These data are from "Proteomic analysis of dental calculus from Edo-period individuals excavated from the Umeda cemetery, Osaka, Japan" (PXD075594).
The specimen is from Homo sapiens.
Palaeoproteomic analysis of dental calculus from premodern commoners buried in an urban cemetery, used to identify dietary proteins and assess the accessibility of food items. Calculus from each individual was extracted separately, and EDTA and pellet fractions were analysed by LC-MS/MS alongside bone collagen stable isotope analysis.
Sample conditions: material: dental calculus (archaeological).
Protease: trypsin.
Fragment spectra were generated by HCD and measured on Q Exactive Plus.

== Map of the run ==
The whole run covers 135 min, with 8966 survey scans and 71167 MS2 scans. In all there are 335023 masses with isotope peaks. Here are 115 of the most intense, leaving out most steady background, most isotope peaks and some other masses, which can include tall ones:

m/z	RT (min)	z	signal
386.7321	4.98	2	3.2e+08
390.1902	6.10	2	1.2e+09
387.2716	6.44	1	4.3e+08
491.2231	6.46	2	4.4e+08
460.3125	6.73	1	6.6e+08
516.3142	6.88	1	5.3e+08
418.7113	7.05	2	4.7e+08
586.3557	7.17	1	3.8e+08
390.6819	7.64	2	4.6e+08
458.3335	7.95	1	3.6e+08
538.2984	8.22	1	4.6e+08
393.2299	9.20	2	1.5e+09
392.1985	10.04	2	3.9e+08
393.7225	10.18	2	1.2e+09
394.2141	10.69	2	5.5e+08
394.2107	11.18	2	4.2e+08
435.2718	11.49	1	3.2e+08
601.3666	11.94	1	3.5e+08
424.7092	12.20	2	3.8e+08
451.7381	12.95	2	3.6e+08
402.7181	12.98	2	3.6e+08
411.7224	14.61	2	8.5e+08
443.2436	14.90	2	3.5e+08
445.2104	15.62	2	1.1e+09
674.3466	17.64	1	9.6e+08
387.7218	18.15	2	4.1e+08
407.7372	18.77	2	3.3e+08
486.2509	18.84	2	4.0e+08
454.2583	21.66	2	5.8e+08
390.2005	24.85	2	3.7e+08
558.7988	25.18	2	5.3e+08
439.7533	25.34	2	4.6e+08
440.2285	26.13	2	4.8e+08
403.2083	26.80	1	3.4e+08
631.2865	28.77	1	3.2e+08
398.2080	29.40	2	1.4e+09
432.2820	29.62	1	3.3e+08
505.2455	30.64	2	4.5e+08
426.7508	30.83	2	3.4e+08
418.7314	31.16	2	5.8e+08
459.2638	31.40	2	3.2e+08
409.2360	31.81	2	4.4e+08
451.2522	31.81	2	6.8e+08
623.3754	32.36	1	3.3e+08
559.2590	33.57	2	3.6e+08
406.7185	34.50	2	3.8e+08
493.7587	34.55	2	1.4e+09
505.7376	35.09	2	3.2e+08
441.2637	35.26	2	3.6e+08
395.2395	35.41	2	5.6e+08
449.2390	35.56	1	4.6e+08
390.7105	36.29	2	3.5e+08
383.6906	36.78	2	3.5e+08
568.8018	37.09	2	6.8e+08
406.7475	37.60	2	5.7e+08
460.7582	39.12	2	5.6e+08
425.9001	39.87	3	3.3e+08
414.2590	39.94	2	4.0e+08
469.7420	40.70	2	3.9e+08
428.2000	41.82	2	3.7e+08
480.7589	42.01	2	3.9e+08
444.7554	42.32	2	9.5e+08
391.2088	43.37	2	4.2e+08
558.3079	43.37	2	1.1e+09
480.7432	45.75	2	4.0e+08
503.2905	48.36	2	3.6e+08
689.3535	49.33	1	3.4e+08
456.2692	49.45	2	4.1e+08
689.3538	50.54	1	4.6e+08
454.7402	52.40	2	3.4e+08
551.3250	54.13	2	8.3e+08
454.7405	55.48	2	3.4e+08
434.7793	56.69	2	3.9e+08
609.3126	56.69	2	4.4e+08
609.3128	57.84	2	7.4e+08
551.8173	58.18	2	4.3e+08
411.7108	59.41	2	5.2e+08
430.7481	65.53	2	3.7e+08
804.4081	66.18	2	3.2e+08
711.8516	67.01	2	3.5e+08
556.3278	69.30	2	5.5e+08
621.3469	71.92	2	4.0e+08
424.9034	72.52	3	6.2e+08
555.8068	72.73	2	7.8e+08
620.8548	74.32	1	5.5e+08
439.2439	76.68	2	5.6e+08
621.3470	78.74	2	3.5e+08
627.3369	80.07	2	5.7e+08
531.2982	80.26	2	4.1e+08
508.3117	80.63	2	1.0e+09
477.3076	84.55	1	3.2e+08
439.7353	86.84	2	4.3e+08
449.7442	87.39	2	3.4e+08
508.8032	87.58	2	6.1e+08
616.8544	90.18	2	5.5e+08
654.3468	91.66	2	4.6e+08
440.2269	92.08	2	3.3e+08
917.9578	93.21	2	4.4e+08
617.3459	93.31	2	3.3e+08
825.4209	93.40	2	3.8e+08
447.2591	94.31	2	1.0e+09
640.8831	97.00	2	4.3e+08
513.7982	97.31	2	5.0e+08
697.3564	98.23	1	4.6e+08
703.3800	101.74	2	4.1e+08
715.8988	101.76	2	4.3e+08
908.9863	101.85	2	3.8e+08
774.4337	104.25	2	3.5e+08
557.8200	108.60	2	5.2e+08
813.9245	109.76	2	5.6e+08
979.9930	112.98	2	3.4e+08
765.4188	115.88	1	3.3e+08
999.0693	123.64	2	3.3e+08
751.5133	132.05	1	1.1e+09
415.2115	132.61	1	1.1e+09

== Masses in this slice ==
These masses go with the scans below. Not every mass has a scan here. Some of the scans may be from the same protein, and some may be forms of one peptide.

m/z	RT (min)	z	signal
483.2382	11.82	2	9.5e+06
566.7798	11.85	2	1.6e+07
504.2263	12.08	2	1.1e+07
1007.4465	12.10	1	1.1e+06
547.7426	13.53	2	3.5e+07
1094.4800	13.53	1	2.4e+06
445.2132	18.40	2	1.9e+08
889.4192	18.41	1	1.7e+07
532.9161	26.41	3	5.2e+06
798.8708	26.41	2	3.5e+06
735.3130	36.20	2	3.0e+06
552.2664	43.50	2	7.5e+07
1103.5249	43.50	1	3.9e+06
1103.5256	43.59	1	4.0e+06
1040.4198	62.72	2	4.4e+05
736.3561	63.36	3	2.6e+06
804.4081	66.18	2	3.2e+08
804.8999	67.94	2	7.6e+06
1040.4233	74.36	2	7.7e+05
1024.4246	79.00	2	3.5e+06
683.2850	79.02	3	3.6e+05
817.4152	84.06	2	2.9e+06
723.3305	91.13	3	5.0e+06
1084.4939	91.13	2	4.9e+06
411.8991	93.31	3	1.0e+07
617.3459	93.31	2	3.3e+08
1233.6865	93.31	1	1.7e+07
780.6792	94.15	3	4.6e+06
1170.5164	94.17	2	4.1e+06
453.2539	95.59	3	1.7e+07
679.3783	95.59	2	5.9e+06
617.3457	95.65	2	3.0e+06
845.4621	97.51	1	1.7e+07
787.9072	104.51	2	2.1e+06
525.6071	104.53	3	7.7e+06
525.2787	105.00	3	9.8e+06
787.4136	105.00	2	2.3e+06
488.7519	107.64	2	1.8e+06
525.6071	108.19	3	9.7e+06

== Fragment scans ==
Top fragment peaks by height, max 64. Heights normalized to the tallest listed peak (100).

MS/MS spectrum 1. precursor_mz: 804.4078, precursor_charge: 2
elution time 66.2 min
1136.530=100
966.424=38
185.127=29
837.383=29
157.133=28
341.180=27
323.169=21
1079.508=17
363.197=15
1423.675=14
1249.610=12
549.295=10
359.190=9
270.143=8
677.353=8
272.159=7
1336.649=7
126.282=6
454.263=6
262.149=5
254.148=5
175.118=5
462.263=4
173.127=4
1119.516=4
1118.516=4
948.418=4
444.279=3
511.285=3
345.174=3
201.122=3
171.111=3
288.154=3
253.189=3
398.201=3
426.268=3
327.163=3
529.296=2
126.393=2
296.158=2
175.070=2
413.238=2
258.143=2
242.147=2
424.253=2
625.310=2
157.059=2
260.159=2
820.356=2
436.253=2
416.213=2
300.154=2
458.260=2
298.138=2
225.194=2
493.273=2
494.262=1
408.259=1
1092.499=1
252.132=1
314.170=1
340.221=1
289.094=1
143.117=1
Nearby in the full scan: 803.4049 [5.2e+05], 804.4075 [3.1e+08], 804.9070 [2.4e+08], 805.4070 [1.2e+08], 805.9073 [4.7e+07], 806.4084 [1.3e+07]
Interpreted peaks: 175.118 y1; 262.149 y2; 363.197 y3; 462.263 y4; 549.295 y5; 677.353 y6; 837.383 y7; 966.424 y8; 1079.508 y9; 1136.530 y10; 1249.610 y11; 625.310 y11²⁺; 1336.649 y12; 1423.675 y13; 185.127 b2; 272.159 b3; 359.190 b4; 529.296 b6; 820.356 y7-NH3; 948.418 y8-H2O; 1118.516 y10-H2O; 254.148 b3-H2O; 341.180 b4-H2O; 454.263 b5-H2O; 511.285 b6-H2O; 157.133 a2; 143.117 internal-IG-CO; 157.059 internal-SS-H2O; 171.111 internal-IG; 173.127 internal-IS-CO; 175.070 internal-SS; 201.122 internal-IS; 258.143 internal-SIG; 270.143 internal-ISS-H2O; 288.154 internal-ISS; 289.094 internal-C[Carbamidomethyl]Q; 300.154 internal-GLE; 345.174 internal-SSIG; 413.238 internal-IGLE; 416.213 internal-QSVT; 1119.516 y10-H2O 13C
Ranked matches:
- AISSIGLEC[Carbamidomethyl]QSVTSR [99%]
From: Resistin (RETN, Q9HD89)

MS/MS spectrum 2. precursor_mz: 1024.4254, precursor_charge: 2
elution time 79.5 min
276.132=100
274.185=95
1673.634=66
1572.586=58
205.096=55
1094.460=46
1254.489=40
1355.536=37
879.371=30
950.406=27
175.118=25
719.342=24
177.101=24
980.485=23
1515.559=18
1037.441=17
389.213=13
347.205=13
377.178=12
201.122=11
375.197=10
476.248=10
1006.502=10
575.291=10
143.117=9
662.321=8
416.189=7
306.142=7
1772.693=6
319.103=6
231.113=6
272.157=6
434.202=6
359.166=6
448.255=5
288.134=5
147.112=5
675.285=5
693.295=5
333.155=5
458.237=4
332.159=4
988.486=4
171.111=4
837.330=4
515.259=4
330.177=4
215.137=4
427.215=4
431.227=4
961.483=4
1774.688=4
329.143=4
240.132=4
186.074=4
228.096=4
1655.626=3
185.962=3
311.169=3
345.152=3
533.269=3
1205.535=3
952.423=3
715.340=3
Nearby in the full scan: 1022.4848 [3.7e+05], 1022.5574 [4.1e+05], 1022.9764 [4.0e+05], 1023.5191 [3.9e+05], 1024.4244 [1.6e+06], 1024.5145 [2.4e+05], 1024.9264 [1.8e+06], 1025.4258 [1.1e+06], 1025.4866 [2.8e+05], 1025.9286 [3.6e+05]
Interpreted peaks: 175.118 y1; 274.185 y2; 389.213 y3; 575.291 y4; 662.321 y5; 719.342 y6; 879.371 y7; 950.406 y8; 1037.441 y9; 1094.460 y10; 1254.489 y11; 1355.536 y12; 1515.559 y13; 1572.586 y14; 1673.634 y15; 1772.693 y16; 205.096 b2; 276.132 b3; 375.197 b4; 476.248 b5; 533.269 b6; 693.295 b7; 1655.626 y15-H2O; 458.237 b5-H2O; 515.259 b6-H2O; 675.285 b7-H2O; 177.101 a2; 347.205 a4; 448.255 a5; 143.117 internal-AV-CO; 171.111 internal-AV; 201.122 internal-VT; 272.157 internal-AVT; 319.103 internal-TGC[Carbamidomethyl]
Ranked matches:
- GFAVTGC[Carbamidomethyl]TC[Carbamidomethyl]GSAC[Carbamidomethyl]GSWDVR [99%]
From: Resistin (RETN, Q9HD89)

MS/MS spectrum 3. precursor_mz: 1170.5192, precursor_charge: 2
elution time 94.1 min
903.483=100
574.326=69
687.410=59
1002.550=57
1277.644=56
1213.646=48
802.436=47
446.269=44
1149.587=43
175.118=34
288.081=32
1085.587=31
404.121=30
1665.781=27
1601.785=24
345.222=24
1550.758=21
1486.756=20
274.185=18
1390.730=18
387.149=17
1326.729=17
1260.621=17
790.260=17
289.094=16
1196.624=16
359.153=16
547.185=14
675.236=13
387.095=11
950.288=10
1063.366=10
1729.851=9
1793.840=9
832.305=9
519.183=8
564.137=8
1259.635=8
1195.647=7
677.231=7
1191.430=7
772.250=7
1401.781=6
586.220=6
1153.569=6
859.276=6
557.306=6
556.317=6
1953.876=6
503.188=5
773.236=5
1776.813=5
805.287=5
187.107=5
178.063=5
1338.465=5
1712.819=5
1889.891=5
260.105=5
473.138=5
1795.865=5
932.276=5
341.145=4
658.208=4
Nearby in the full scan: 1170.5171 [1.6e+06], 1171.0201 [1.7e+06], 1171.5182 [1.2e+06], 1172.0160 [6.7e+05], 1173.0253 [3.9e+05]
Interpreted peaks: 175.118 y1; 274.185 y2; 345.222 y3; 446.269 y4; 574.326 y5; 687.410 y6; 802.436 y7; 903.483 y8; 1002.550 y9; 1149.587 y10; 1277.644 y11; 1390.730 y12; 950.288 b9; 1063.366 b10; 1191.430 b11; 1338.465 b12; 556.317 y5-H2O; 557.306 y5-NH3; 1085.587 y10-CH4SO; 1213.646 y11-CH4SO; 1259.635 y11-H2O; 1260.621 y11-NH3; 1326.729 y12-CH4SO; 932.276 b9-H2O
Ranked matches:
- DNGDVCQDCIQM[Oxidation]VTDIQTAVR [99%]
From: Prosaposin (PSAP, P07602)

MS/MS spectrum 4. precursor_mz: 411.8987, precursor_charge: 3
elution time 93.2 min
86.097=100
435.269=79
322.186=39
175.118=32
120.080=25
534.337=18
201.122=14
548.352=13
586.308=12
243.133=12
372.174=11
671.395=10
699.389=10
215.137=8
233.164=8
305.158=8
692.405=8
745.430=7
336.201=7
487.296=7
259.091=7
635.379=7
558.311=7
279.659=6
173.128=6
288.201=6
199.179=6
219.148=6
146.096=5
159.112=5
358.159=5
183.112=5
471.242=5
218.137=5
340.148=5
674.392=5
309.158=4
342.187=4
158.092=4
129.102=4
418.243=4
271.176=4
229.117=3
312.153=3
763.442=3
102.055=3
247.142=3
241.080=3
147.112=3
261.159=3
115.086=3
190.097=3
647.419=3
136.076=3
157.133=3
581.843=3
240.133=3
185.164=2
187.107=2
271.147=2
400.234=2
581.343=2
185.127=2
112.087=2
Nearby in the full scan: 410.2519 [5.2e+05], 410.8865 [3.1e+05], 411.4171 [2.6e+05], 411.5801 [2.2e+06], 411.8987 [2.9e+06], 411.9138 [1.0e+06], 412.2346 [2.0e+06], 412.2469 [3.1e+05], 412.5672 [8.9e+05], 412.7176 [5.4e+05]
Interpreted peaks: 175.118 y1; 322.186 y2; 435.269 y3; 218.137 y3²⁺; 548.352 y4; 635.379 y5; 692.405 y6; 763.442 y7; 243.133 b2; 372.174 b3; 471.242 b4; 158.092 y1-NH3; 305.158 y2-NH3; 418.243 y3-NH3; 674.392 y6-H2O; 745.430 y7-H2O; 215.137 a2; 173.128 internal-SL-CO; 183.112 internal-SL-H2O; 201.122 internal-SL; 229.117 internal-EV; 233.164 internal-IF-CO; 241.080 internal-Q[Deamidated]E-H2O; 259.091 internal-Q[Deamidated]E; 261.159 internal-IF; 340.148 internal-Q[Deamidated]EV-H2O; 358.159 internal-Q[Deamidated]EV; 86.097 immonium L/I; 102.055 immonium E; 112.087 immonium R-NH3; 120.080 immonium F
Ranked matches:
- IQ[Deamidated]EVAGSLIFR [98%]
From: Resistin (RETN, Q9HD89)

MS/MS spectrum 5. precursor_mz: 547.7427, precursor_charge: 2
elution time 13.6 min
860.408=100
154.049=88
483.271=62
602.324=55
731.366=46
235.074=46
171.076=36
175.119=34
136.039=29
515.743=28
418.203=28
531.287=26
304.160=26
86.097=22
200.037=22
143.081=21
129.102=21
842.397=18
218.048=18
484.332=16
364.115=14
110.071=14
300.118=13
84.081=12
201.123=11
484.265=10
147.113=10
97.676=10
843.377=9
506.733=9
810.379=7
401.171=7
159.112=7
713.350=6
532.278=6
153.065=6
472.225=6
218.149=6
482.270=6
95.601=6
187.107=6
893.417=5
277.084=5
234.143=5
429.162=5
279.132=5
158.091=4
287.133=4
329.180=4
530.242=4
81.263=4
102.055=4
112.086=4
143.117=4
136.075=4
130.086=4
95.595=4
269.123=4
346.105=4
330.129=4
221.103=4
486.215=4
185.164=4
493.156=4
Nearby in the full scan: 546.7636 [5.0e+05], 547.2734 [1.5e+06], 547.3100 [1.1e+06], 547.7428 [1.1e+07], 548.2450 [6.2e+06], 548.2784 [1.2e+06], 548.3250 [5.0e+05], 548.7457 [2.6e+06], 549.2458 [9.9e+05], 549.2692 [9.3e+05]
Interpreted peaks: 175.119 y1; 304.160 y2; 418.203 y3; 531.287 y4; 602.324 y5; 731.366 y6; 860.408 y7; 235.074 b2; 364.115 b3; 493.156 b4; 158.091 y1-NH3; 287.133 y2-NH3; 713.350 y6-H2O; 842.397 y7-H2O; 843.377 y7-NH3; 171.076 b2-CH4SO; 300.118 b3-CH4SO; 346.105 b3-H2O; 429.162 b4-CH4SO; 515.743 parent-CH4SO²⁺; 277.084 internal-M[Oxidation]E; 330.129 internal-EEA; 86.097 immonium L/I; 102.055 immonium E; 112.086 immonium R-NH3
Ranked matches:
- SM[Oxidation]EEAINER [99%]
From: Resistin (RETN, Q9HD89)

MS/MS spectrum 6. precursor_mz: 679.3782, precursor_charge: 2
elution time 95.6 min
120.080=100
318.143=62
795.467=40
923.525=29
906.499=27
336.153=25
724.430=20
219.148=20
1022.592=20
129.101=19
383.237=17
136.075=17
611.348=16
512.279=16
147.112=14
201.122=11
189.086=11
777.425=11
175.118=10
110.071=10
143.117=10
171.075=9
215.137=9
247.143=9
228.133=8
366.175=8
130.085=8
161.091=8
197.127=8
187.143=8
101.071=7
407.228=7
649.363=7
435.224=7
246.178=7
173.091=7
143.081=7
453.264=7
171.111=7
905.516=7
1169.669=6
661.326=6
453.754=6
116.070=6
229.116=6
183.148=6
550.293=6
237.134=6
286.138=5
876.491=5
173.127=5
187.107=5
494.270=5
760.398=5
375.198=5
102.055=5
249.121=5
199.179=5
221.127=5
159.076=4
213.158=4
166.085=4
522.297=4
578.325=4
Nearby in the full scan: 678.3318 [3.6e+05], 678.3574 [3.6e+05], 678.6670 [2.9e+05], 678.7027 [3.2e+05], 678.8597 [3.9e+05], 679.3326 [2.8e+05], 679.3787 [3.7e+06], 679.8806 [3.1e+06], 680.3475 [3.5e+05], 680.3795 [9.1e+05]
Interpreted peaks: 147.112 y1; 246.178 y2; 383.237 y3; 512.279 y4; 611.348 y5; 724.430 y6; 795.467 y7; 923.525 y8; 1022.592 y9; 1169.669 y10; 189.086 b2; 336.153 b3; 435.224 b4; 129.101 y1-H2O; 130.085 y1-NH3; 494.270 y4-H2O; 905.516 y8-H2O; 906.499 y8-NH3; 453.264 y8-H2O²⁺; 453.754 y8-NH3²⁺; 171.075 b2-H2O; 318.143 b3-H2O; 161.091 a2; 407.228 a4; 201.122 internal-VE-CO; 213.158 internal-LV; 219.148 internal-FV-CO; 221.127 internal-TF-CO; 228.133 internal-VQ; 229.116 internal-VE; 237.134 internal-HV; 247.143 internal-FV; 249.121 internal-TF; 366.175 internal-VEH; 375.198 internal-FVQ; 101.071 immonium Q; 102.055 immonium E; 110.071 immonium H; 120.080 immonium F
Ranked matches:
- STFVQALVEHVK [99%]
From: Prosaposin (PSAP, P07602)

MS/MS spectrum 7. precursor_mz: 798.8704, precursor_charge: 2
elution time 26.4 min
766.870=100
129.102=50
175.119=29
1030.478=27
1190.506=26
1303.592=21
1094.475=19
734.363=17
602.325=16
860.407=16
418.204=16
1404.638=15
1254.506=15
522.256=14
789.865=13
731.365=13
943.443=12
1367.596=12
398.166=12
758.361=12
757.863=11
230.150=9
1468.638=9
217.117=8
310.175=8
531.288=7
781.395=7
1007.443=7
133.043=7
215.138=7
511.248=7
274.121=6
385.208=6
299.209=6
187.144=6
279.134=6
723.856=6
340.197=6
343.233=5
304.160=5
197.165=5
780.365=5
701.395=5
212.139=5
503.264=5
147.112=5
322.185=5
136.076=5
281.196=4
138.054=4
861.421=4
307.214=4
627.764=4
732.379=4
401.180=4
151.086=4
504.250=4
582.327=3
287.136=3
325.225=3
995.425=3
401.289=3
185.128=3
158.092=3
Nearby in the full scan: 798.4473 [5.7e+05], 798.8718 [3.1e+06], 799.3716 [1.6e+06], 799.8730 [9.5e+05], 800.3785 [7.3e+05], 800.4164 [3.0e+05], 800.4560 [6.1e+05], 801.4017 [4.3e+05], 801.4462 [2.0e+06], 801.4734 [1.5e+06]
Compared with scan 5, the neutral mass is about 502.26 Da heavier. Shared peaks include scan 5's y1, y2, y3, y4, y5, y6 and y7.
Interpreted peaks: 175.119 y1; 304.160 y2; 418.204 y3; 531.288 y4; 602.325 y5; 731.365 y6; 860.407 y7; 1007.443 y8; 1094.475 y9; 1254.506 y10; 1367.596 y11; 1468.638 y12; 230.150 b2; 343.233 b3; 503.264 b4; 158.092 y1-NH3; 287.136 y2-NH3; 401.180 y3-NH3; 943.443 y8-CH4SO; 1030.478 y9-CH4SO; 1190.506 y10-CH4SO; 1303.592 y11-CH4SO; 1404.638 y12-CH4SO; 212.139 b2-H2O; 325.225 b3-H2O; 766.870 parent-CH4SO²⁺; 789.865 parent-H2O²⁺; 133.043 immonium C(cam)
Ranked matches:
- KTLC[Carbamidomethyl]SM[Oxidation]EEAINER [99%]
From: Resistin (RETN, Q9HD89)

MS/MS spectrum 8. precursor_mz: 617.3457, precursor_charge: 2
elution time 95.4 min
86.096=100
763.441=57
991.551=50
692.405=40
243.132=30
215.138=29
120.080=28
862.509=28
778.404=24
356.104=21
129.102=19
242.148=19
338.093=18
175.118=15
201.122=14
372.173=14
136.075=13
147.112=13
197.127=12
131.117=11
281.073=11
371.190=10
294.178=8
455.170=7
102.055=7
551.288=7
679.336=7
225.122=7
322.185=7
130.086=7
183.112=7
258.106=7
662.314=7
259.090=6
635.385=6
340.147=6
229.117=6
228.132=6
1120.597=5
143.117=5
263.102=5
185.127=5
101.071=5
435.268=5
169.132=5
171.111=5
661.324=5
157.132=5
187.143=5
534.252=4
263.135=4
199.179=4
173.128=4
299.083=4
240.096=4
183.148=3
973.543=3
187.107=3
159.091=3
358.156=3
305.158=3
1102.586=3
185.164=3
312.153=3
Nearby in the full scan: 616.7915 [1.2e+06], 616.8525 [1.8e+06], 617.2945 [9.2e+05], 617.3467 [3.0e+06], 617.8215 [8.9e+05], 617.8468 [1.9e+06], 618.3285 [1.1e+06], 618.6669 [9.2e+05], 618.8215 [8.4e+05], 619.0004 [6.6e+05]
Same neutral mass as scan 4, at another charge, but 2 min later. Recurring here: that scan's b2, b3, y1, y2, y3, y5, y6 and y7.
Interpreted peaks: 175.118 y1; 322.185 y2; 435.268 y3; 635.385 y5; 692.405 y6; 763.441 y7; 862.509 y8; 991.551 y9; 1120.597 y10; 243.132 b2; 372.173 b3; 305.158 y2-NH3; 973.543 y9-H2O; 1102.586 y10-H2O; 225.122 b2-H2O; 215.138 a2; 143.117 internal-VA-CO; 171.111 internal-VA; 173.128 internal-SL-CO; 183.112 internal-SL-H2O; 201.122 internal-SL; 228.132 internal-VAG; 229.117 internal-EV; 259.090 internal-Q[Deamidated]E; 340.147 internal-Q[Deamidated]EV-H2O; 358.156 internal-Q[Deamidated]EV; 86.096 immonium L/I; 102.055 immonium E; 120.080 immonium F
Ranked matches:
- IQ[Deamidated]EVAGSLIFR [98%]
From: Resistin (RETN, Q9HD89)

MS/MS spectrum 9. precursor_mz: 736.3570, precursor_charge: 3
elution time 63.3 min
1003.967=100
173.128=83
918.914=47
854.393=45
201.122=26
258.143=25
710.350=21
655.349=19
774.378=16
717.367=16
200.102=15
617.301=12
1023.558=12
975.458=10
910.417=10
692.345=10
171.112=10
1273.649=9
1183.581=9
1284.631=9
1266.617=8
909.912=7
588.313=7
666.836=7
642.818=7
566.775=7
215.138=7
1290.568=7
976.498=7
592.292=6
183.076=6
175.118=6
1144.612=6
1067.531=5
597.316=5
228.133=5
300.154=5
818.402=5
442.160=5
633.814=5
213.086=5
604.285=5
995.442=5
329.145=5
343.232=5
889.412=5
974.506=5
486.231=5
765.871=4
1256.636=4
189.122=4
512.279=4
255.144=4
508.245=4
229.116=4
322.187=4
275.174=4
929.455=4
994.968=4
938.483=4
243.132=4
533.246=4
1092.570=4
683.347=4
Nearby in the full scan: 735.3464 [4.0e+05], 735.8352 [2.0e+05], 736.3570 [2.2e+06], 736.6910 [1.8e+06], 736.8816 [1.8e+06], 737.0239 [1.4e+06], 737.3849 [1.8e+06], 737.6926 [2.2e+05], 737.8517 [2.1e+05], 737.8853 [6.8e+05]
Interpreted peaks: 175.118 y1; 533.246 y4; 604.285 y5; 717.367 y6; 889.412 y8; 566.775 y10²⁺; 617.301 y11²⁺; 666.836 y12²⁺; 710.350 y13²⁺; 774.378 y14²⁺; 854.393 y15²⁺; 918.914 y16²⁺; 975.458 y17²⁺; 1003.967 y18²⁺; 201.122 b2; 258.143 b3; 255.144 y2-NH3; 765.871 y14-NH3²⁺; 909.912 y16-H2O²⁺; 994.968 y18-H2O²⁺; 173.128 a2; 171.112 internal-IG; 215.138 internal-LE-CO; 229.116 internal-DL; 243.132 internal-LE; 300.154 internal-GLE; 910.417 y16-H2O²⁺ 13C
Ranked matches:
- SIGLEC[Carbamidomethyl]QSVTSRGDLATC[Carbamidomethyl]PR [99%]
From: Resistin (RETN, Q9HD89)

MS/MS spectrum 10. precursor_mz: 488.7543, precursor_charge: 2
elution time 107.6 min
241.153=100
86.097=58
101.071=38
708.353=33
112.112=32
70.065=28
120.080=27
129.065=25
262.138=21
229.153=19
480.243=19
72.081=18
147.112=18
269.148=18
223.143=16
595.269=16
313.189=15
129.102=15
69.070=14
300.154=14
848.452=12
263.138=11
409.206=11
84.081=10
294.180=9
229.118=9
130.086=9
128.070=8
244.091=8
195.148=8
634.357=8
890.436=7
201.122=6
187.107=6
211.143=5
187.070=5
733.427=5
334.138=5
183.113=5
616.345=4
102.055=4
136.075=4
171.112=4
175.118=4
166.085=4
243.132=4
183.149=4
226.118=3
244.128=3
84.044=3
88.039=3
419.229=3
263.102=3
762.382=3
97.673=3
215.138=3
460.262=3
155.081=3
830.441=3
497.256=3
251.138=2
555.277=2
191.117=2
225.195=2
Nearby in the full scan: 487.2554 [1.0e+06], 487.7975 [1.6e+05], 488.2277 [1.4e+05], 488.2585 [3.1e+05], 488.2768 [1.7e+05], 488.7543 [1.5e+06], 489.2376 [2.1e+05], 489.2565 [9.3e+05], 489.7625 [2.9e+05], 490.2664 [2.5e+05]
Interpreted peaks: 147.112 y1; 262.138 y2; 409.206 y3; 480.243 y4; 595.269 y5; 708.353 y6; 269.148 b2; 497.256 b4; 129.102 y1-H2O; 130.086 y1-NH3; 244.128 y2-H2O; 251.138 b2-H2O; 128.070 a1; 241.153 a2; 187.070 internal-DA; 201.122 internal-LD-CO; 229.118 internal-LD; 263.102 internal-FD; 300.154 internal-LDA; 334.138 internal-DAF; 84.044 immonium E-H2O; 84.081 immonium K-NH3; 86.097 immonium L/I; 88.039 immonium D; 102.055 immonium E; 120.080 immonium F
Ranked matches:
- [Delta:H(2)C(2)]-EILDAFDK [85%]
From: Prosaposin (PSAP, P07602)

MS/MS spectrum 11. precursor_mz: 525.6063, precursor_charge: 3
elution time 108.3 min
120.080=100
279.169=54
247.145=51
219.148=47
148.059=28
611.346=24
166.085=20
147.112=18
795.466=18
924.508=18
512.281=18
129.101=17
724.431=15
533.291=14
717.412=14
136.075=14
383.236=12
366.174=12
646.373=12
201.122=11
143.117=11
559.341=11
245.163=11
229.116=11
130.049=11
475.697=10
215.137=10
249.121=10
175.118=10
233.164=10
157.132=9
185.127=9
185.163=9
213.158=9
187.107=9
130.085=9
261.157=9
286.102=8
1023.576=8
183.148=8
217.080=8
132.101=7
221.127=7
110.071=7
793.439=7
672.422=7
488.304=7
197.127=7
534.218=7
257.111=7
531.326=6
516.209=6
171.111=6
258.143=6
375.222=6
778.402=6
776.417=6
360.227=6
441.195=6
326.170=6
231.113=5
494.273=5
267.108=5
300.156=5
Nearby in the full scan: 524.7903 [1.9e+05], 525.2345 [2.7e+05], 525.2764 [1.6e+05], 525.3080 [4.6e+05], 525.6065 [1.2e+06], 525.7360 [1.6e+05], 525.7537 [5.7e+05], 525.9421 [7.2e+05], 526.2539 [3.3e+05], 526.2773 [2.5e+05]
Compared with scan 6, the neutral mass is about 217.06 Da heavier. Shared peaks include scan 6's y1, y3, y4, y5, y6 and y7.
Interpreted peaks: 147.112 y1; 383.236 y3; 512.281 y4; 611.346 y5; 724.431 y6; 795.466 y7; 924.508 y8; 1023.576 y9; 217.080 b2; 129.101 y1-H2O; 130.085 y1-NH3; 494.273 y4-H2O; 286.102 b3-H2O; 534.218 b5-H2O; 300.156 internal-VQ[Deamidated]A; 366.174 internal-VEH; 110.071 immonium H; 120.080 immonium F
Ranked matches:
- TN[Deamidated]STFVQ[Deamidated]ALVEHVK [98%]
From: Prosaposin (PSAP, P07602)

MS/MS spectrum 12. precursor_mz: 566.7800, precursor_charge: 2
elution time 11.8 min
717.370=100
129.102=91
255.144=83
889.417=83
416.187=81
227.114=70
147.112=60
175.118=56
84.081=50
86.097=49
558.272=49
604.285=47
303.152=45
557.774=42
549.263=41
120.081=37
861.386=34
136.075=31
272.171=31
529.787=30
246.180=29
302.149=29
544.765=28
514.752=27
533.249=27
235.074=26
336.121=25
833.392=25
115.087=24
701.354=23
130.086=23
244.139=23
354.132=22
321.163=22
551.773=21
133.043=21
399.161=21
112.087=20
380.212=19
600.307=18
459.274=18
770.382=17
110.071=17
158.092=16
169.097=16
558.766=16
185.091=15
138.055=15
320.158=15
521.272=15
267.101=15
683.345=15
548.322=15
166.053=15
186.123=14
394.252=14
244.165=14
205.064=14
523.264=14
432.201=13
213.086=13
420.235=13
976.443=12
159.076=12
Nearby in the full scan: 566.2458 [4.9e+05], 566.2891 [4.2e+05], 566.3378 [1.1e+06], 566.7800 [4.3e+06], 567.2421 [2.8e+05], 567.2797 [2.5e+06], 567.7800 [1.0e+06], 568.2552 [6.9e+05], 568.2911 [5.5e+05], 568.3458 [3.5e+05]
Relative to scan 9, the neutral mass is about 1074.50 Da lighter. The peaks in common include scan 9's y1, y4, y5, y6 and y8.
Interpreted peaks: 175.118 y1; 272.171 y2; 432.201 y3; 533.249 y4; 604.285 y5; 717.370 y6; 889.417 y8; 523.264 y9²⁺; 244.139 b2; 416.187 b4; 600.307 b6; 701.354 b7; 861.386 b8; 158.092 y1-NH3; 255.144 y2-NH3; 514.752 y9-NH3²⁺; 227.114 b2-NH3; 399.161 b4-NH3; 683.345 b7-H2O; 833.392 a8; 557.774 parent-H2O²⁺; 86.097 immonium L/I; 112.087 immonium R-NH3; 133.043 immonium C(cam); 558.272 parent-H2O²⁺ 13C
Ranked matches:
- SRGDLATC[Carbamidomethyl]PR [99%]
From: Resistin (RETN, Q9HD89)

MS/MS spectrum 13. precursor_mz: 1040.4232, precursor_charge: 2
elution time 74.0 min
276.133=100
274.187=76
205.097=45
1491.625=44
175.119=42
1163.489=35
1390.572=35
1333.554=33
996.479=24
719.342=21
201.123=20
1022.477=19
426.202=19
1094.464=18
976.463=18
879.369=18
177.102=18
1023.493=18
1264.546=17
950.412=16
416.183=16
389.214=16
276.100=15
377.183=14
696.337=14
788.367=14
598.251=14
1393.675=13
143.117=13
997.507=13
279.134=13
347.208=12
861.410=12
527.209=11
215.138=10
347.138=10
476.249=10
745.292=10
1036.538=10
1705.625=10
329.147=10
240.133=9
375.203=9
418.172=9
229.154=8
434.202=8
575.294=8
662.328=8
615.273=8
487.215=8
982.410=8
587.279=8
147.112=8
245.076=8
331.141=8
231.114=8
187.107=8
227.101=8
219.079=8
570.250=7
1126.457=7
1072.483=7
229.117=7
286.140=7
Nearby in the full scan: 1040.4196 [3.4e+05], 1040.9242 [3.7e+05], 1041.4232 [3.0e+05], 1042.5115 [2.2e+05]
Interpreted peaks: -
Ranked matches: unknown

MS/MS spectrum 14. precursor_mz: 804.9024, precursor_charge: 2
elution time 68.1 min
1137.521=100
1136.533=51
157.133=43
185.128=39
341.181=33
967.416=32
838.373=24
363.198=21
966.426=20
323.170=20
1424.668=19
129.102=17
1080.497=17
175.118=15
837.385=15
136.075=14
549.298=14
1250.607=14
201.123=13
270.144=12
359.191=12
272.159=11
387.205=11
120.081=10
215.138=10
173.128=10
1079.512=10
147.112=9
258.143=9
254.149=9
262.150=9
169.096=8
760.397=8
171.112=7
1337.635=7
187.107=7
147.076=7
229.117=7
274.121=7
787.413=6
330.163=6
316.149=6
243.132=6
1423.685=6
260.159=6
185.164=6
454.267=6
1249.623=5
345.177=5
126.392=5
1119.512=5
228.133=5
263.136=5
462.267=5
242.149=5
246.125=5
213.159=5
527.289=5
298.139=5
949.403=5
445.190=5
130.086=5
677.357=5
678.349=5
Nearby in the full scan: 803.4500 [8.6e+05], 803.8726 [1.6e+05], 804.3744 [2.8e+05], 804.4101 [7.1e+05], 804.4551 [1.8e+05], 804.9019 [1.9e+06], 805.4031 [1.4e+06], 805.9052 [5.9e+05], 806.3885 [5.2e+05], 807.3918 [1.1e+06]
Against scan 1, the neutral mass is about 0.99 Da heavier. Recurring here: that scan's b2, b3, b4, y1, y2, y3, y4 and y5. Shifted by that mass: that scan's y6 to 678.349, y7 to 838.373, y8 to 967.416, y9 to 1080.497, y10 to 1137.521.
Interpreted peaks: 175.118 y1; 262.150 y2; 363.198 y3; 462.267 y4; 549.298 y5; 678.349 y6; 838.373 y7; 967.416 y8; 1080.497 y9; 1137.521 y10; 1250.607 y11; 1337.635 y12; 1424.668 y13; 185.128 b2; 272.159 b3; 359.191 b4; 949.403 y8-H2O; 1119.512 y10-H2O; 254.149 b3-H2O; 341.181 b4-H2O; 454.267 b5-H2O; 157.133 a2; 169.096 internal-SV-H2O; 171.112 internal-IG; 173.128 internal-IS-CO; 187.107 internal-SV; 201.123 internal-IS; 215.138 internal-LE-CO; 243.132 internal-LE; 258.143 internal-SIG; 298.139 internal-Q[Deamidated]SV-H2O; 316.149 internal-Q[Deamidated]SV; 345.177 internal-SSIG
Ranked matches:
- AISSIGLEC[Carbamidomethyl]Q[Deamidated]SVTSR [90%]
From: Resistin (RETN, Q9HD89)

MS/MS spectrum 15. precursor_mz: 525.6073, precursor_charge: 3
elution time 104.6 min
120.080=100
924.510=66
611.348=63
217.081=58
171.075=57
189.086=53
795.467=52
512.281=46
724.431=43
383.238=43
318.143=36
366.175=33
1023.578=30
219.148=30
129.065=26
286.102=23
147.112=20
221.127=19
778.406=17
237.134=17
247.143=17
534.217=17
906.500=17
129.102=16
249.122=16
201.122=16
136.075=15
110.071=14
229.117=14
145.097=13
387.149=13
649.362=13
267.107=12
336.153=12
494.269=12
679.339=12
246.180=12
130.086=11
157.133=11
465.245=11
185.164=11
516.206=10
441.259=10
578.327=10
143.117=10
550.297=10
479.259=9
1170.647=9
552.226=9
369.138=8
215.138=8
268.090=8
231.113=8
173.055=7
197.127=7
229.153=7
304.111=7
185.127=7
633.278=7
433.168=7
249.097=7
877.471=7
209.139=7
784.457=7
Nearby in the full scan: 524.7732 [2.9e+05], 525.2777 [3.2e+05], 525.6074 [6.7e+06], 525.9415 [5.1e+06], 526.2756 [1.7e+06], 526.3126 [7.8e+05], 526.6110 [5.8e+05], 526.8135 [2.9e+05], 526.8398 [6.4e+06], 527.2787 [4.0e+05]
Same precursor as scan 11, but 4 min earlier. Shared peaks include that scan's y1, y3, y4, y5, y6, y7, y8 and y9.
Interpreted peaks: 147.112 y1; 246.180 y2; 383.238 y3; 512.281 y4; 611.348 y5; 724.431 y6; 795.467 y7; 924.510 y8; 1023.578 y9; 1170.647 y10; 217.081 b2; 304.111 b3; 552.226 b5; 129.102 y1-H2O; 130.086 y1-NH3; 229.153 y2-NH3; 494.269 y4-H2O; 906.500 y8-H2O; 286.102 b3-H2O; 387.149 b4-H2O; 534.217 b5-H2O; 633.278 b6-H2O; 189.086 a2; 157.133 internal-AL-CO; 185.127 internal-AL; 201.122 internal-VQ[Deamidated]-CO; 209.139 internal-HV-CO; 219.148 internal-FV-CO; 221.127 internal-TF-CO; 229.117 internal-VQ[Deamidated]; 231.113 internal-TF-H2O; 237.134 internal-HV; 247.143 internal-FV; 249.097 internal-EH-H2O; 249.122 internal-TF; 267.107 internal-EH; 318.143 internal-STF-H2O; 336.153 internal-STF; 366.175 internal-VEH; 465.245 internal-VEHV; 479.259 internal-LVEH; 110.071 immonium H; 120.080 immonium F
Ranked matches:
- TN[Deamidated]STFVQ[Deamidated]ALVEHVK [98%]
From: Prosaposin (PSAP, P07602)

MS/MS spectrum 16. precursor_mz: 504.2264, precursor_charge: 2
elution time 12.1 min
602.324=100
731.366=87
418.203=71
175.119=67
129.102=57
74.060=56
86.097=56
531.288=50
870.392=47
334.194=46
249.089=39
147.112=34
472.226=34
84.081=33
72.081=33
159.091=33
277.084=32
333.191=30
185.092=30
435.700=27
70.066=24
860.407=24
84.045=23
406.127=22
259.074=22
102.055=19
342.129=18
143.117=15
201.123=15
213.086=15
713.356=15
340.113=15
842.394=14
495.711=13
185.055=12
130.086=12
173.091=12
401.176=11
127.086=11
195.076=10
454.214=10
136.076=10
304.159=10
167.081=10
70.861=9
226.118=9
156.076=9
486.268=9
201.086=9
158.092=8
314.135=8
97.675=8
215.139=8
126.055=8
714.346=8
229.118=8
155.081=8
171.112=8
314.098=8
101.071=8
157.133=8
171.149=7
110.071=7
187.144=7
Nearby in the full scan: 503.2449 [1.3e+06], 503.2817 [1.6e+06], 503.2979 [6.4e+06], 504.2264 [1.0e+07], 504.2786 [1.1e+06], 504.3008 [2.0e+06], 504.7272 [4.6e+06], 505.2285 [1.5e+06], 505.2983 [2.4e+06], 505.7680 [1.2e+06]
Against scan 5, this peptide measures about 87.03 Da lighter. The peaks in common include that scan's y1, y2, y3, y4, y5, y6 and y7. Moved by the same mass: scan 5's b3 to 277.084 (b2 here), b4 to 406.127 (b3 here).
Interpreted peaks: 175.119 y1; 304.159 y2; 418.203 y3; 531.288 y4; 602.324 y5; 731.366 y6; 860.407 y7; 277.084 b2; 406.127 b3; 158.092 y1-NH3; 401.176 y3-NH3; 713.356 y6-H2O; 714.346 y6-NH3; 842.394 y7-H2O; 213.086 b2-CH4SO; 259.074 b2-H2O; 342.129 b3-CH4SO; 249.089 a2; 472.226 parent-CH4SO²⁺; 495.711 parent-NH3²⁺; 173.091 internal-EA-CO; 201.086 internal-EA; 84.045 immonium E-H2O; 86.097 immonium L/I; 102.055 immonium E
Ranked matches:
- M[Oxidation]EEAINER [99%]
From: Resistin (RETN, Q9HD89)

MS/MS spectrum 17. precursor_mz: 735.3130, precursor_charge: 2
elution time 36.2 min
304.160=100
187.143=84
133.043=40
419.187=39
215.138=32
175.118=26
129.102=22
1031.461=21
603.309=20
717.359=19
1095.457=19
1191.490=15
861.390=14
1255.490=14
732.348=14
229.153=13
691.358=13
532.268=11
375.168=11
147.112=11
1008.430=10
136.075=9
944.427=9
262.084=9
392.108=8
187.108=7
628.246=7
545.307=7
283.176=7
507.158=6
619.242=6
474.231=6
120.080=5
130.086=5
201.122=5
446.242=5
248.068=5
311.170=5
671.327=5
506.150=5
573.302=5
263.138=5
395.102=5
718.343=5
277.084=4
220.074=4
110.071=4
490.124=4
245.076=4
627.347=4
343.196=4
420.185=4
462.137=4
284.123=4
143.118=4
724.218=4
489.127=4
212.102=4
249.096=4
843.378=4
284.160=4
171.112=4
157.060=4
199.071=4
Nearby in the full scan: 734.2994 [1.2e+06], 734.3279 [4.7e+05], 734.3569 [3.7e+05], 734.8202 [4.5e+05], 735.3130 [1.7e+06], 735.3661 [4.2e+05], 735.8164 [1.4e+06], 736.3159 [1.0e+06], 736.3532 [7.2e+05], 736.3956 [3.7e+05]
Interpreted peaks: 175.118 y1; 304.160 y2; 419.187 y3; 532.268 y4; 603.309 y5; 732.348 y6; 861.390 y7; 1008.430 y8; 1095.457 y9; 1255.490 y10; 628.246 y10²⁺; 215.138 b2; 375.168 b3; 843.378 y7-H2O; 944.427 y8-CH4SO; 1031.461 y9-CH4SO; 1191.490 y10-CH4SO; 619.242 y10-H2O²⁺; 187.143 a2; 220.074 internal-C[Carbamidomethyl]S-CO; 245.076 internal-N[Deamidated]E; 248.068 internal-C[Carbamidomethyl]S; 277.084 internal-M[Oxidation]E; 395.102 internal-C[Carbamidomethyl]SM[Oxidation]; 133.043 immonium C(cam)
Ranked matches:
- TLC[Carbamidomethyl]SM[Oxidation]EEAIN[Deamidated]ER [99%]
From: Resistin (RETN, Q9HD89)

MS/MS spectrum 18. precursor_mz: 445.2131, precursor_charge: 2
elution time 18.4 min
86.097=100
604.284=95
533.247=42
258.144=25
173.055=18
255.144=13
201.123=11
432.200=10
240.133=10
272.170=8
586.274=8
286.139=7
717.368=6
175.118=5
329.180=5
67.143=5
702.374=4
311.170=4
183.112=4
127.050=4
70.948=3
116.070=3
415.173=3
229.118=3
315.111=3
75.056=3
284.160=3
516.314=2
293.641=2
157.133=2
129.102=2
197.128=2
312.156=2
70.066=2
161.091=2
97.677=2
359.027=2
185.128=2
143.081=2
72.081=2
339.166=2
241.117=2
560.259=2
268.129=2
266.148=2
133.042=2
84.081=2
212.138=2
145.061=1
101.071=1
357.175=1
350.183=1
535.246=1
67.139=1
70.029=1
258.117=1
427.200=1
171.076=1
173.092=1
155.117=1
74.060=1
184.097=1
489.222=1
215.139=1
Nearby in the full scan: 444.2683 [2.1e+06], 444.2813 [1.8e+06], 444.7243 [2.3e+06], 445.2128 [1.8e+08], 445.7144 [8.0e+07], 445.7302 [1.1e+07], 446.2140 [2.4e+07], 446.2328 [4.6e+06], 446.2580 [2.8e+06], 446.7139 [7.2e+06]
Against scan 12, this peptide measures about 243.13 Da lighter. Recurring here: scan 12's y1, y2, y3, y4, y5 and y6. Moved by the same mass: scan 12's b4 to 173.055 (b2 here), b6 to 357.175 (b4 here).
Interpreted peaks: 175.118 y1; 272.170 y2; 432.200 y3; 533.247 y4; 604.284 y5; 717.368 y6; 173.055 b2; 286.139 b3; 357.175 b4; 255.144 y2-NH3; 415.173 y3-NH3; 586.274 y5-H2O; 293.641 y5-H2O²⁺; 350.183 y6-H2O²⁺; 268.129 b3-H2O; 339.166 b4-H2O; 145.061 a2; 258.144 a3; 329.180 a4; 157.133 internal-LA-CO; 173.092 internal-AT; 185.128 internal-LA; 201.123 internal-DL-CO; 229.118 internal-DL; 70.066 immonium P; 74.060 immonium T; 86.097 immonium L/I; 133.042 immonium C(cam)
Ranked matches:
- GDLATC[Carbamidomethyl]PR [99%]
From: Resistin (RETN, Q9HD89)

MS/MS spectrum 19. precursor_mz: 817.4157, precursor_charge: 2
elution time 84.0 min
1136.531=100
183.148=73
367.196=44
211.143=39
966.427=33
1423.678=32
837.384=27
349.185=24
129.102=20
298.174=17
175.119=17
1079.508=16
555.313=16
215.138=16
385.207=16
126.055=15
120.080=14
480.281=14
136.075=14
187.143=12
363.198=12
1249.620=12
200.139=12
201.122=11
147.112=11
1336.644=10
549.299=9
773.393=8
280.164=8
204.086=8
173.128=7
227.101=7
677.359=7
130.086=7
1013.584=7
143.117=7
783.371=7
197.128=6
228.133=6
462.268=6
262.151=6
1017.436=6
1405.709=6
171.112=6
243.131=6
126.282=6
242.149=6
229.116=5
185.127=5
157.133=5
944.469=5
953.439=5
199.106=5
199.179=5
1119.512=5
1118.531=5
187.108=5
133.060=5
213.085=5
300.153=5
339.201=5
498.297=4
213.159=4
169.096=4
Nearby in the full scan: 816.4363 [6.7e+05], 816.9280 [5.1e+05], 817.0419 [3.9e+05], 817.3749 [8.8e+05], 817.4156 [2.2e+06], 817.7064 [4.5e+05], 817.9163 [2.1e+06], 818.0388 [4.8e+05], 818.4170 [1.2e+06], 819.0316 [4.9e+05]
Against scan 1, this peptide measures about 26.02 Da heavier. The peaks in common include that scan's y6, y7, y8, y9, y10, y11, y12 and y13. Shifted by that mass: that scan's b2 to 211.143, b3 to 298.174, b4 to 385.207, b6 to 555.313.
Interpreted peaks: 175.119 y1; 262.151 y2; 363.198 y3; 462.268 y4; 549.299 y5; 677.359 y6; 837.384 y7; 966.427 y8; 1079.508 y9; 1136.531 y10; 1249.620 y11; 1336.644 y12; 1423.678 y13; 211.143 b2; 298.174 b3; 385.207 b4; 498.297 b5; 555.313 b6; 1118.531 y10-H2O; 1119.512 y10-NH3; 280.164 b3-H2O; 367.196 b4-H2O; 480.281 b5-H2O; 183.148 a2; 143.117 internal-IG-CO; 169.096 internal-SV-H2O; 171.112 internal-IG; 173.128 internal-IS-CO; 187.108 internal-SV; 201.122 internal-IS; 215.138 internal-LE-CO; 243.131 internal-LE; 300.153 internal-GLE
Ranked matches:
- [Delta:H(2)C(2)]-AISSIGLEC[Carbamidomethyl]QSVTSR [85%]
From: Resistin (RETN, Q9HD89)

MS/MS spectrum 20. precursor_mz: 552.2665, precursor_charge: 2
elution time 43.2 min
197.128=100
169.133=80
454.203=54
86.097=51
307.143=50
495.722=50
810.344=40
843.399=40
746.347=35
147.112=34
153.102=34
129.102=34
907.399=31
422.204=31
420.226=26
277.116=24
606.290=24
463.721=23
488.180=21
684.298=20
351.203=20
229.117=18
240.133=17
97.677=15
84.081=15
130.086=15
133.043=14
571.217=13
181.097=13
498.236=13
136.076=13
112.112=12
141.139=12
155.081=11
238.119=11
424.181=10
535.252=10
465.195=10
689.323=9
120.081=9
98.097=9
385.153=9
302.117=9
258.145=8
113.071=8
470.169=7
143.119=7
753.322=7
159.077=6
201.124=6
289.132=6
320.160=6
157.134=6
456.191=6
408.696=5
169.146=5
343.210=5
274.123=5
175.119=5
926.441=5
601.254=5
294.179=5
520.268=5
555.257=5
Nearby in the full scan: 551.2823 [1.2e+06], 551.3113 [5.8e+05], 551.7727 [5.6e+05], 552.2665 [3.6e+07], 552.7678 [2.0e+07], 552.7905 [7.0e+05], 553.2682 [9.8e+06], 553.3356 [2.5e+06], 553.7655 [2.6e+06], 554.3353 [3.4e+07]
Interpreted peaks: 147.112 y1; 307.143 y2; 420.226 y3; 535.252 y4; 606.290 y5; 753.322 y6; 810.344 y7; 907.399 y8; 454.203 y8²⁺; 197.128 b2; 294.179 b3; 351.203 b4; 498.236 b5; 684.298 b7; 129.102 y1-H2O; 130.086 y1-NH3; 289.132 y2-H2O; 689.323 y6-CH4SO; 746.347 y7-CH4SO; 843.399 y8-CH4SO; 422.204 y8-CH4SO²⁺; 112.112 a1; 169.133 a2; 155.081 internal-GP; 201.124 internal-DI-CO; 229.117 internal-DI; 274.123 internal-IC[Carbamidomethyl]; 302.117 internal-PGM[Oxidation]; 488.180 internal-PGM[Oxidation]AD; 84.081 immonium K-NH3; 86.097 immonium L/I; 133.043 immonium C(cam)
Ranked matches:
- [Delta:H(2)C(2)]-LGPGM[Oxidation]ADIC[Carbamidomethyl]K [85%]
From: Prosaposin (PSAP, P07602)

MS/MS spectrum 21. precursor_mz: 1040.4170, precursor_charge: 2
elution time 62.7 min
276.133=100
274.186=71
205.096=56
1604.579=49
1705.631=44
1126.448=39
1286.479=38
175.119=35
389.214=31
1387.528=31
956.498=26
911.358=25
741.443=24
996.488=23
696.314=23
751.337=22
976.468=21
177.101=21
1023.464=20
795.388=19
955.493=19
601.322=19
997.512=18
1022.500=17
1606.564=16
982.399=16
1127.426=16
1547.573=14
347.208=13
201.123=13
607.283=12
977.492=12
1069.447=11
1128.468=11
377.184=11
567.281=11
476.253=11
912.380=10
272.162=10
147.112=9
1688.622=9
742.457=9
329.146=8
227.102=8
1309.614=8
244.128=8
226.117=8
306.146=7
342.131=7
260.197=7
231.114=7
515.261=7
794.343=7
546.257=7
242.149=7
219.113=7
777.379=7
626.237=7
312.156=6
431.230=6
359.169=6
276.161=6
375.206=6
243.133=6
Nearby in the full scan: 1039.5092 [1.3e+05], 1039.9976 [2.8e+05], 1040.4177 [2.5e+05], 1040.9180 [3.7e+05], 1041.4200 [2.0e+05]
Compared with scan 2, the neutral mass is about 31.98 Da heavier. Recurring here: that scan's b2, b3, b4, b5, y1, y2 and y3. Moved by the same mass: scan 2's y4 to 607.283, y6 to 751.337, y7 to 911.358, y8 to 982.399, y9 to 1069.447.
Interpreted peaks: 175.119 y1; 274.186 y2; 389.214 y3; 607.283 y4; 751.337 y6; 911.358 y7; 982.399 y8; 1069.447 y9; 1126.448 y10; 1286.479 y11; 1387.528 y12; 1547.573 y13; 1604.579 y14; 1705.631 y15; 205.096 b2; 276.133 b3; 375.206 b4; 476.253 b5; 794.343 b8; 1688.622 y15-NH3; 515.261 b6-H2O; 177.101 a2; 347.208 a4; 201.123 internal-VT; 219.113 internal-FA; 272.162 internal-AVT
Ranked matches:
- GFAVTGC[Carbamidomethyl]TC[Carbamidomethyl]GSAC[Carbamidomethyl]GSW[Dioxidation]DVR [90%]
From: Resistin (RETN, Q9HD89)

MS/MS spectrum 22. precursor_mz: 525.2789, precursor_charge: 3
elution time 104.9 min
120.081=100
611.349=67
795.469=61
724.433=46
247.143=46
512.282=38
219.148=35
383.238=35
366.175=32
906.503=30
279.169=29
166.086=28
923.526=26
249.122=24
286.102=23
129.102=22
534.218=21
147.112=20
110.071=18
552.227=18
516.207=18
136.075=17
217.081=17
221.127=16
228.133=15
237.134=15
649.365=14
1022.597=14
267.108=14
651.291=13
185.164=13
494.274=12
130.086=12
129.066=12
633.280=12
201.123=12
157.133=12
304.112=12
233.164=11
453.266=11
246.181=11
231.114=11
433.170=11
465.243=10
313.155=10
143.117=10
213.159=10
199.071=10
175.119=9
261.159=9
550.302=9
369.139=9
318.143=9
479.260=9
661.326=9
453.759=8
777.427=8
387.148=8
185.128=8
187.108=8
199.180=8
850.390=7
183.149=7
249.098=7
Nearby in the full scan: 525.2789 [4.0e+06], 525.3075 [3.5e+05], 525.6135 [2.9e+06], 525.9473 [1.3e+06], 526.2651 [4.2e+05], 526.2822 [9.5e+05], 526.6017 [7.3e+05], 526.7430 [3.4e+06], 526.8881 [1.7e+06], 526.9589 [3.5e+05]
Compared with scan 11, this peptide measures about 0.98 Da lighter. Shared peaks include scan 11's b2, y1, y3, y4, y5, y6 and y7. Shifted by that mass: that scan's y8 to 923.526, y9 to 1022.597.
Interpreted peaks: 147.112 y1; 246.181 y2; 383.238 y3; 512.282 y4; 611.349 y5; 724.433 y6; 795.469 y7; 923.526 y8; 1022.597 y9; 217.081 b2; 304.112 b3; 552.227 b5; 651.291 b6; 850.390 b8; 129.102 y1-H2O; 130.086 y1-NH3; 494.274 y4-H2O; 906.503 y8-NH3; 453.266 y8-H2O²⁺; 453.759 y8-NH3²⁺; 199.071 b2-H2O; 286.102 b3-H2O; 387.148 b4-H2O; 534.218 b5-H2O; 633.280 b6-H2O; 157.133 internal-AL-CO; 185.128 internal-AL; 185.164 internal-LV-CO; 213.159 internal-LV; 219.148 internal-FV-CO; 221.127 internal-TF-CO; 228.133 internal-VQ; 231.114 internal-TF-H2O; 237.134 internal-HV; 247.143 internal-FV; 249.098 internal-EH-H2O; 249.122 internal-TF; 267.108 internal-EH; 366.175 internal-VEH; 465.243 internal-VEHV; 479.260 internal-LVEH; 110.071 immonium H; 120.081 immonium F
Ranked matches:
- TN[Deamidated]STFVQALVEHVK [98%]
From: Prosaposin (PSAP, P07602)

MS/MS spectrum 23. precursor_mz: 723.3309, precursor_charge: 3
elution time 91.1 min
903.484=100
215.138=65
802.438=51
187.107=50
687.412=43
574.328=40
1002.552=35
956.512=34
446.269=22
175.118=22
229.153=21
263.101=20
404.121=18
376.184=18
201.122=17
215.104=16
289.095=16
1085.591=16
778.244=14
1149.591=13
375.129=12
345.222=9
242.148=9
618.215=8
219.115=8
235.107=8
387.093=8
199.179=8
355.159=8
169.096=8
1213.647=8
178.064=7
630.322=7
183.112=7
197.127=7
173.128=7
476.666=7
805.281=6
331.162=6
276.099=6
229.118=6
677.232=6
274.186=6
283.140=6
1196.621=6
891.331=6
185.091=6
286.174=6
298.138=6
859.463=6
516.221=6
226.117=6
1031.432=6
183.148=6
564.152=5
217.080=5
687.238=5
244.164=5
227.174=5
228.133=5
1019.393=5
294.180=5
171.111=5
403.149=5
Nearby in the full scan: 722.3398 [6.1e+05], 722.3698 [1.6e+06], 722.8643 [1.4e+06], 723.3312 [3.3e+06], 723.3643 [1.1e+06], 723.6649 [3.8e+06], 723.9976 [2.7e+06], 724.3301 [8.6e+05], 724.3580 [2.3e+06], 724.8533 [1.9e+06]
Compared with scan 3, this peptide measures about 172.05 Da lighter. The peaks in common include scan 3's y3, y4, y5, y6, y7, y8, y9 and y10. Moved by the same mass: that scan's b9 to 778.244 (b6 here), b10 to 891.331 (b7 here), b11 to 1019.393 (b8 here).
Interpreted peaks: 175.118 y1; 274.186 y2; 345.222 y3; 446.269 y4; 574.328 y5; 687.412 y6; 802.438 y7; 903.484 y8; 1002.552 y9; 1149.591 y10; 215.104 b2; 375.129 b3; 618.215 b5; 778.244 b6; 891.331 b7; 1019.393 b8; 1085.591 y10-CH4SO; 1213.647 y11-CH4SO; 630.322 y11-H2O²⁺; 187.107 a2; 171.111 internal-AV; 173.128 internal-VT-CO; 183.112 internal-VT-H2O; 201.122 internal-VT; 217.080 internal-TD; 229.118 internal-DI; 242.148 internal-IQ; 276.099 internal-QM[Oxidation]; 289.095 internal-C[Carbamidomethyl]Q; 404.121 internal-C[Carbamidomethyl]QD; 564.152 internal-C[Carbamidomethyl]QDC[Carbamidomethyl]
Ranked matches:
- DVC[Carbamidomethyl]QDC[Carbamidomethyl]IQM[Oxidation]VTDIQTAVR [99%]
From: Prosaposin (PSAP, P07602)

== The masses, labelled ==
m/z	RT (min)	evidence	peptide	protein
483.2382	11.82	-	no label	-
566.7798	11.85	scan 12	SRGDLATC[Carbamidomethyl]PR	RETN
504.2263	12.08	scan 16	M[Oxidation]EEAINER	RETN
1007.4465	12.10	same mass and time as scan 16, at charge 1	M[Oxidation]EEAINER	RETN
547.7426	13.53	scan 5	SM[Oxidation]EEAINER	RETN
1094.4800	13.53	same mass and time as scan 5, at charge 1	SM[Oxidation]EEAINER	RETN
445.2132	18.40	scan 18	GDLATC[Carbamidomethyl]PR	RETN
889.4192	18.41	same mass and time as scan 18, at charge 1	GDLATC[Carbamidomethyl]PR	RETN
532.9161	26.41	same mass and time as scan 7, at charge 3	KTLC[Carbamidomethyl]SM[Oxidation]EEAINER	RETN
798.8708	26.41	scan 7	KTLC[Carbamidomethyl]SM[Oxidation]EEAINER	RETN
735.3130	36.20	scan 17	TLC[Carbamidomethyl]SM[Oxidation]EEAIN[Deamidated]ER	RETN
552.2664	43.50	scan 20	[Delta:H(2)C(2)]-LGPGM[Oxidation]ADIC[Carbamidomethyl]K	PSAP
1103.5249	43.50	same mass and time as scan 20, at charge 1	[Delta:H(2)C(2)]-LGPGM[Oxidation]ADIC[Carbamidomethyl]K	PSAP
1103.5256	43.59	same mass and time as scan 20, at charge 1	[Delta:H(2)C(2)]-LGPGM[Oxidation]ADIC[Carbamidomethyl]K	PSAP
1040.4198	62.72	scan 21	GFAVTGC[Carbamidomethyl]TC[Carbamidomethyl]GSAC[Carbamidomethyl]GSW[Dioxidation]DVR	RETN
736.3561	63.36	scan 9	SIGLEC[Carbamidomethyl]QSVTSRGDLATC[Carbamidomethyl]PR	RETN
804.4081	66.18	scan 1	AISSIGLEC[Carbamidomethyl]QSVTSR	RETN
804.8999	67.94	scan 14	AISSIGLEC[Carbamidomethyl]Q[Deamidated]SVTSR	RETN
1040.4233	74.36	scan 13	no label	-
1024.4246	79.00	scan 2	GFAVTGC[Carbamidomethyl]TC[Carbamidomethyl]GSAC[Carbamidomethyl]GSWDVR	RETN
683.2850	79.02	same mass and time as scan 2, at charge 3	GFAVTGC[Carbamidomethyl]TC[Carbamidomethyl]GSAC[Carbamidomethyl]GSWDVR	RETN
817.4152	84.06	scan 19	[Delta:H(2)C(2)]-AISSIGLEC[Carbamidomethyl]QSVTSR	RETN
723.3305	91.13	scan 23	DVC[Carbamidomethyl]QDC[Carbamidomethyl]IQM[Oxidation]VTDIQTAVR	PSAP
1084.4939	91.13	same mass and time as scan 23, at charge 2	DVC[Carbamidomethyl]QDC[Carbamidomethyl]IQM[Oxidation]VTDIQTAVR	PSAP
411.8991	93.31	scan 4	IQ[Deamidated]EVAGSLIFR	RETN
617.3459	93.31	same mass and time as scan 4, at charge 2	IQ[Deamidated]EVAGSLIFR	RETN
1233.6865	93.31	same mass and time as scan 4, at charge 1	IQ[Deamidated]EVAGSLIFR	RETN
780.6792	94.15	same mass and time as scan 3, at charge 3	DNGDVCQDCIQM[Oxidation]VTDIQTAVR	PSAP
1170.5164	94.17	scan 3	DNGDVCQDCIQM[Oxidation]VTDIQTAVR	PSAP
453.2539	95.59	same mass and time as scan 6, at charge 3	STFVQALVEHVK	PSAP
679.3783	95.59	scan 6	STFVQALVEHVK	PSAP
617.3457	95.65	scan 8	IQ[Deamidated]EVAGSLIFR	RETN
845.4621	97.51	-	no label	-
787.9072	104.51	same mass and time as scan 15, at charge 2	TN[Deamidated]STFVQ[Deamidated]ALVEHVK	PSAP
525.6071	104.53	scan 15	TN[Deamidated]STFVQ[Deamidated]ALVEHVK	PSAP
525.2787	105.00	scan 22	TN[Deamidated]STFVQALVEHVK	PSAP
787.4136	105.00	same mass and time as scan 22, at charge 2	TN[Deamidated]STFVQALVEHVK	PSAP
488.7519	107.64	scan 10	[Delta:H(2)C(2)]-EILDAFDK	PSAP
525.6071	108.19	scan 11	TN[Deamidated]STFVQ[Deamidated]ALVEHVK	PSAP

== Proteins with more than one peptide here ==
- Scans 1, 2, 4, 5, 7, 8, 9, 12, 14, 16, 17, 18, 19 and 21: 10 peptides of Resistin (RETN, Q9HD89). These scans cover residues 19-84 of its 108 residues.
- Scans 3, 6, 10, 11, 15, 20, 22 and 23: 6 peptides of Prosaposin (PSAP, P07602). These scans cover residues 193-227, 233-242 and 337-344 of its 524 residues.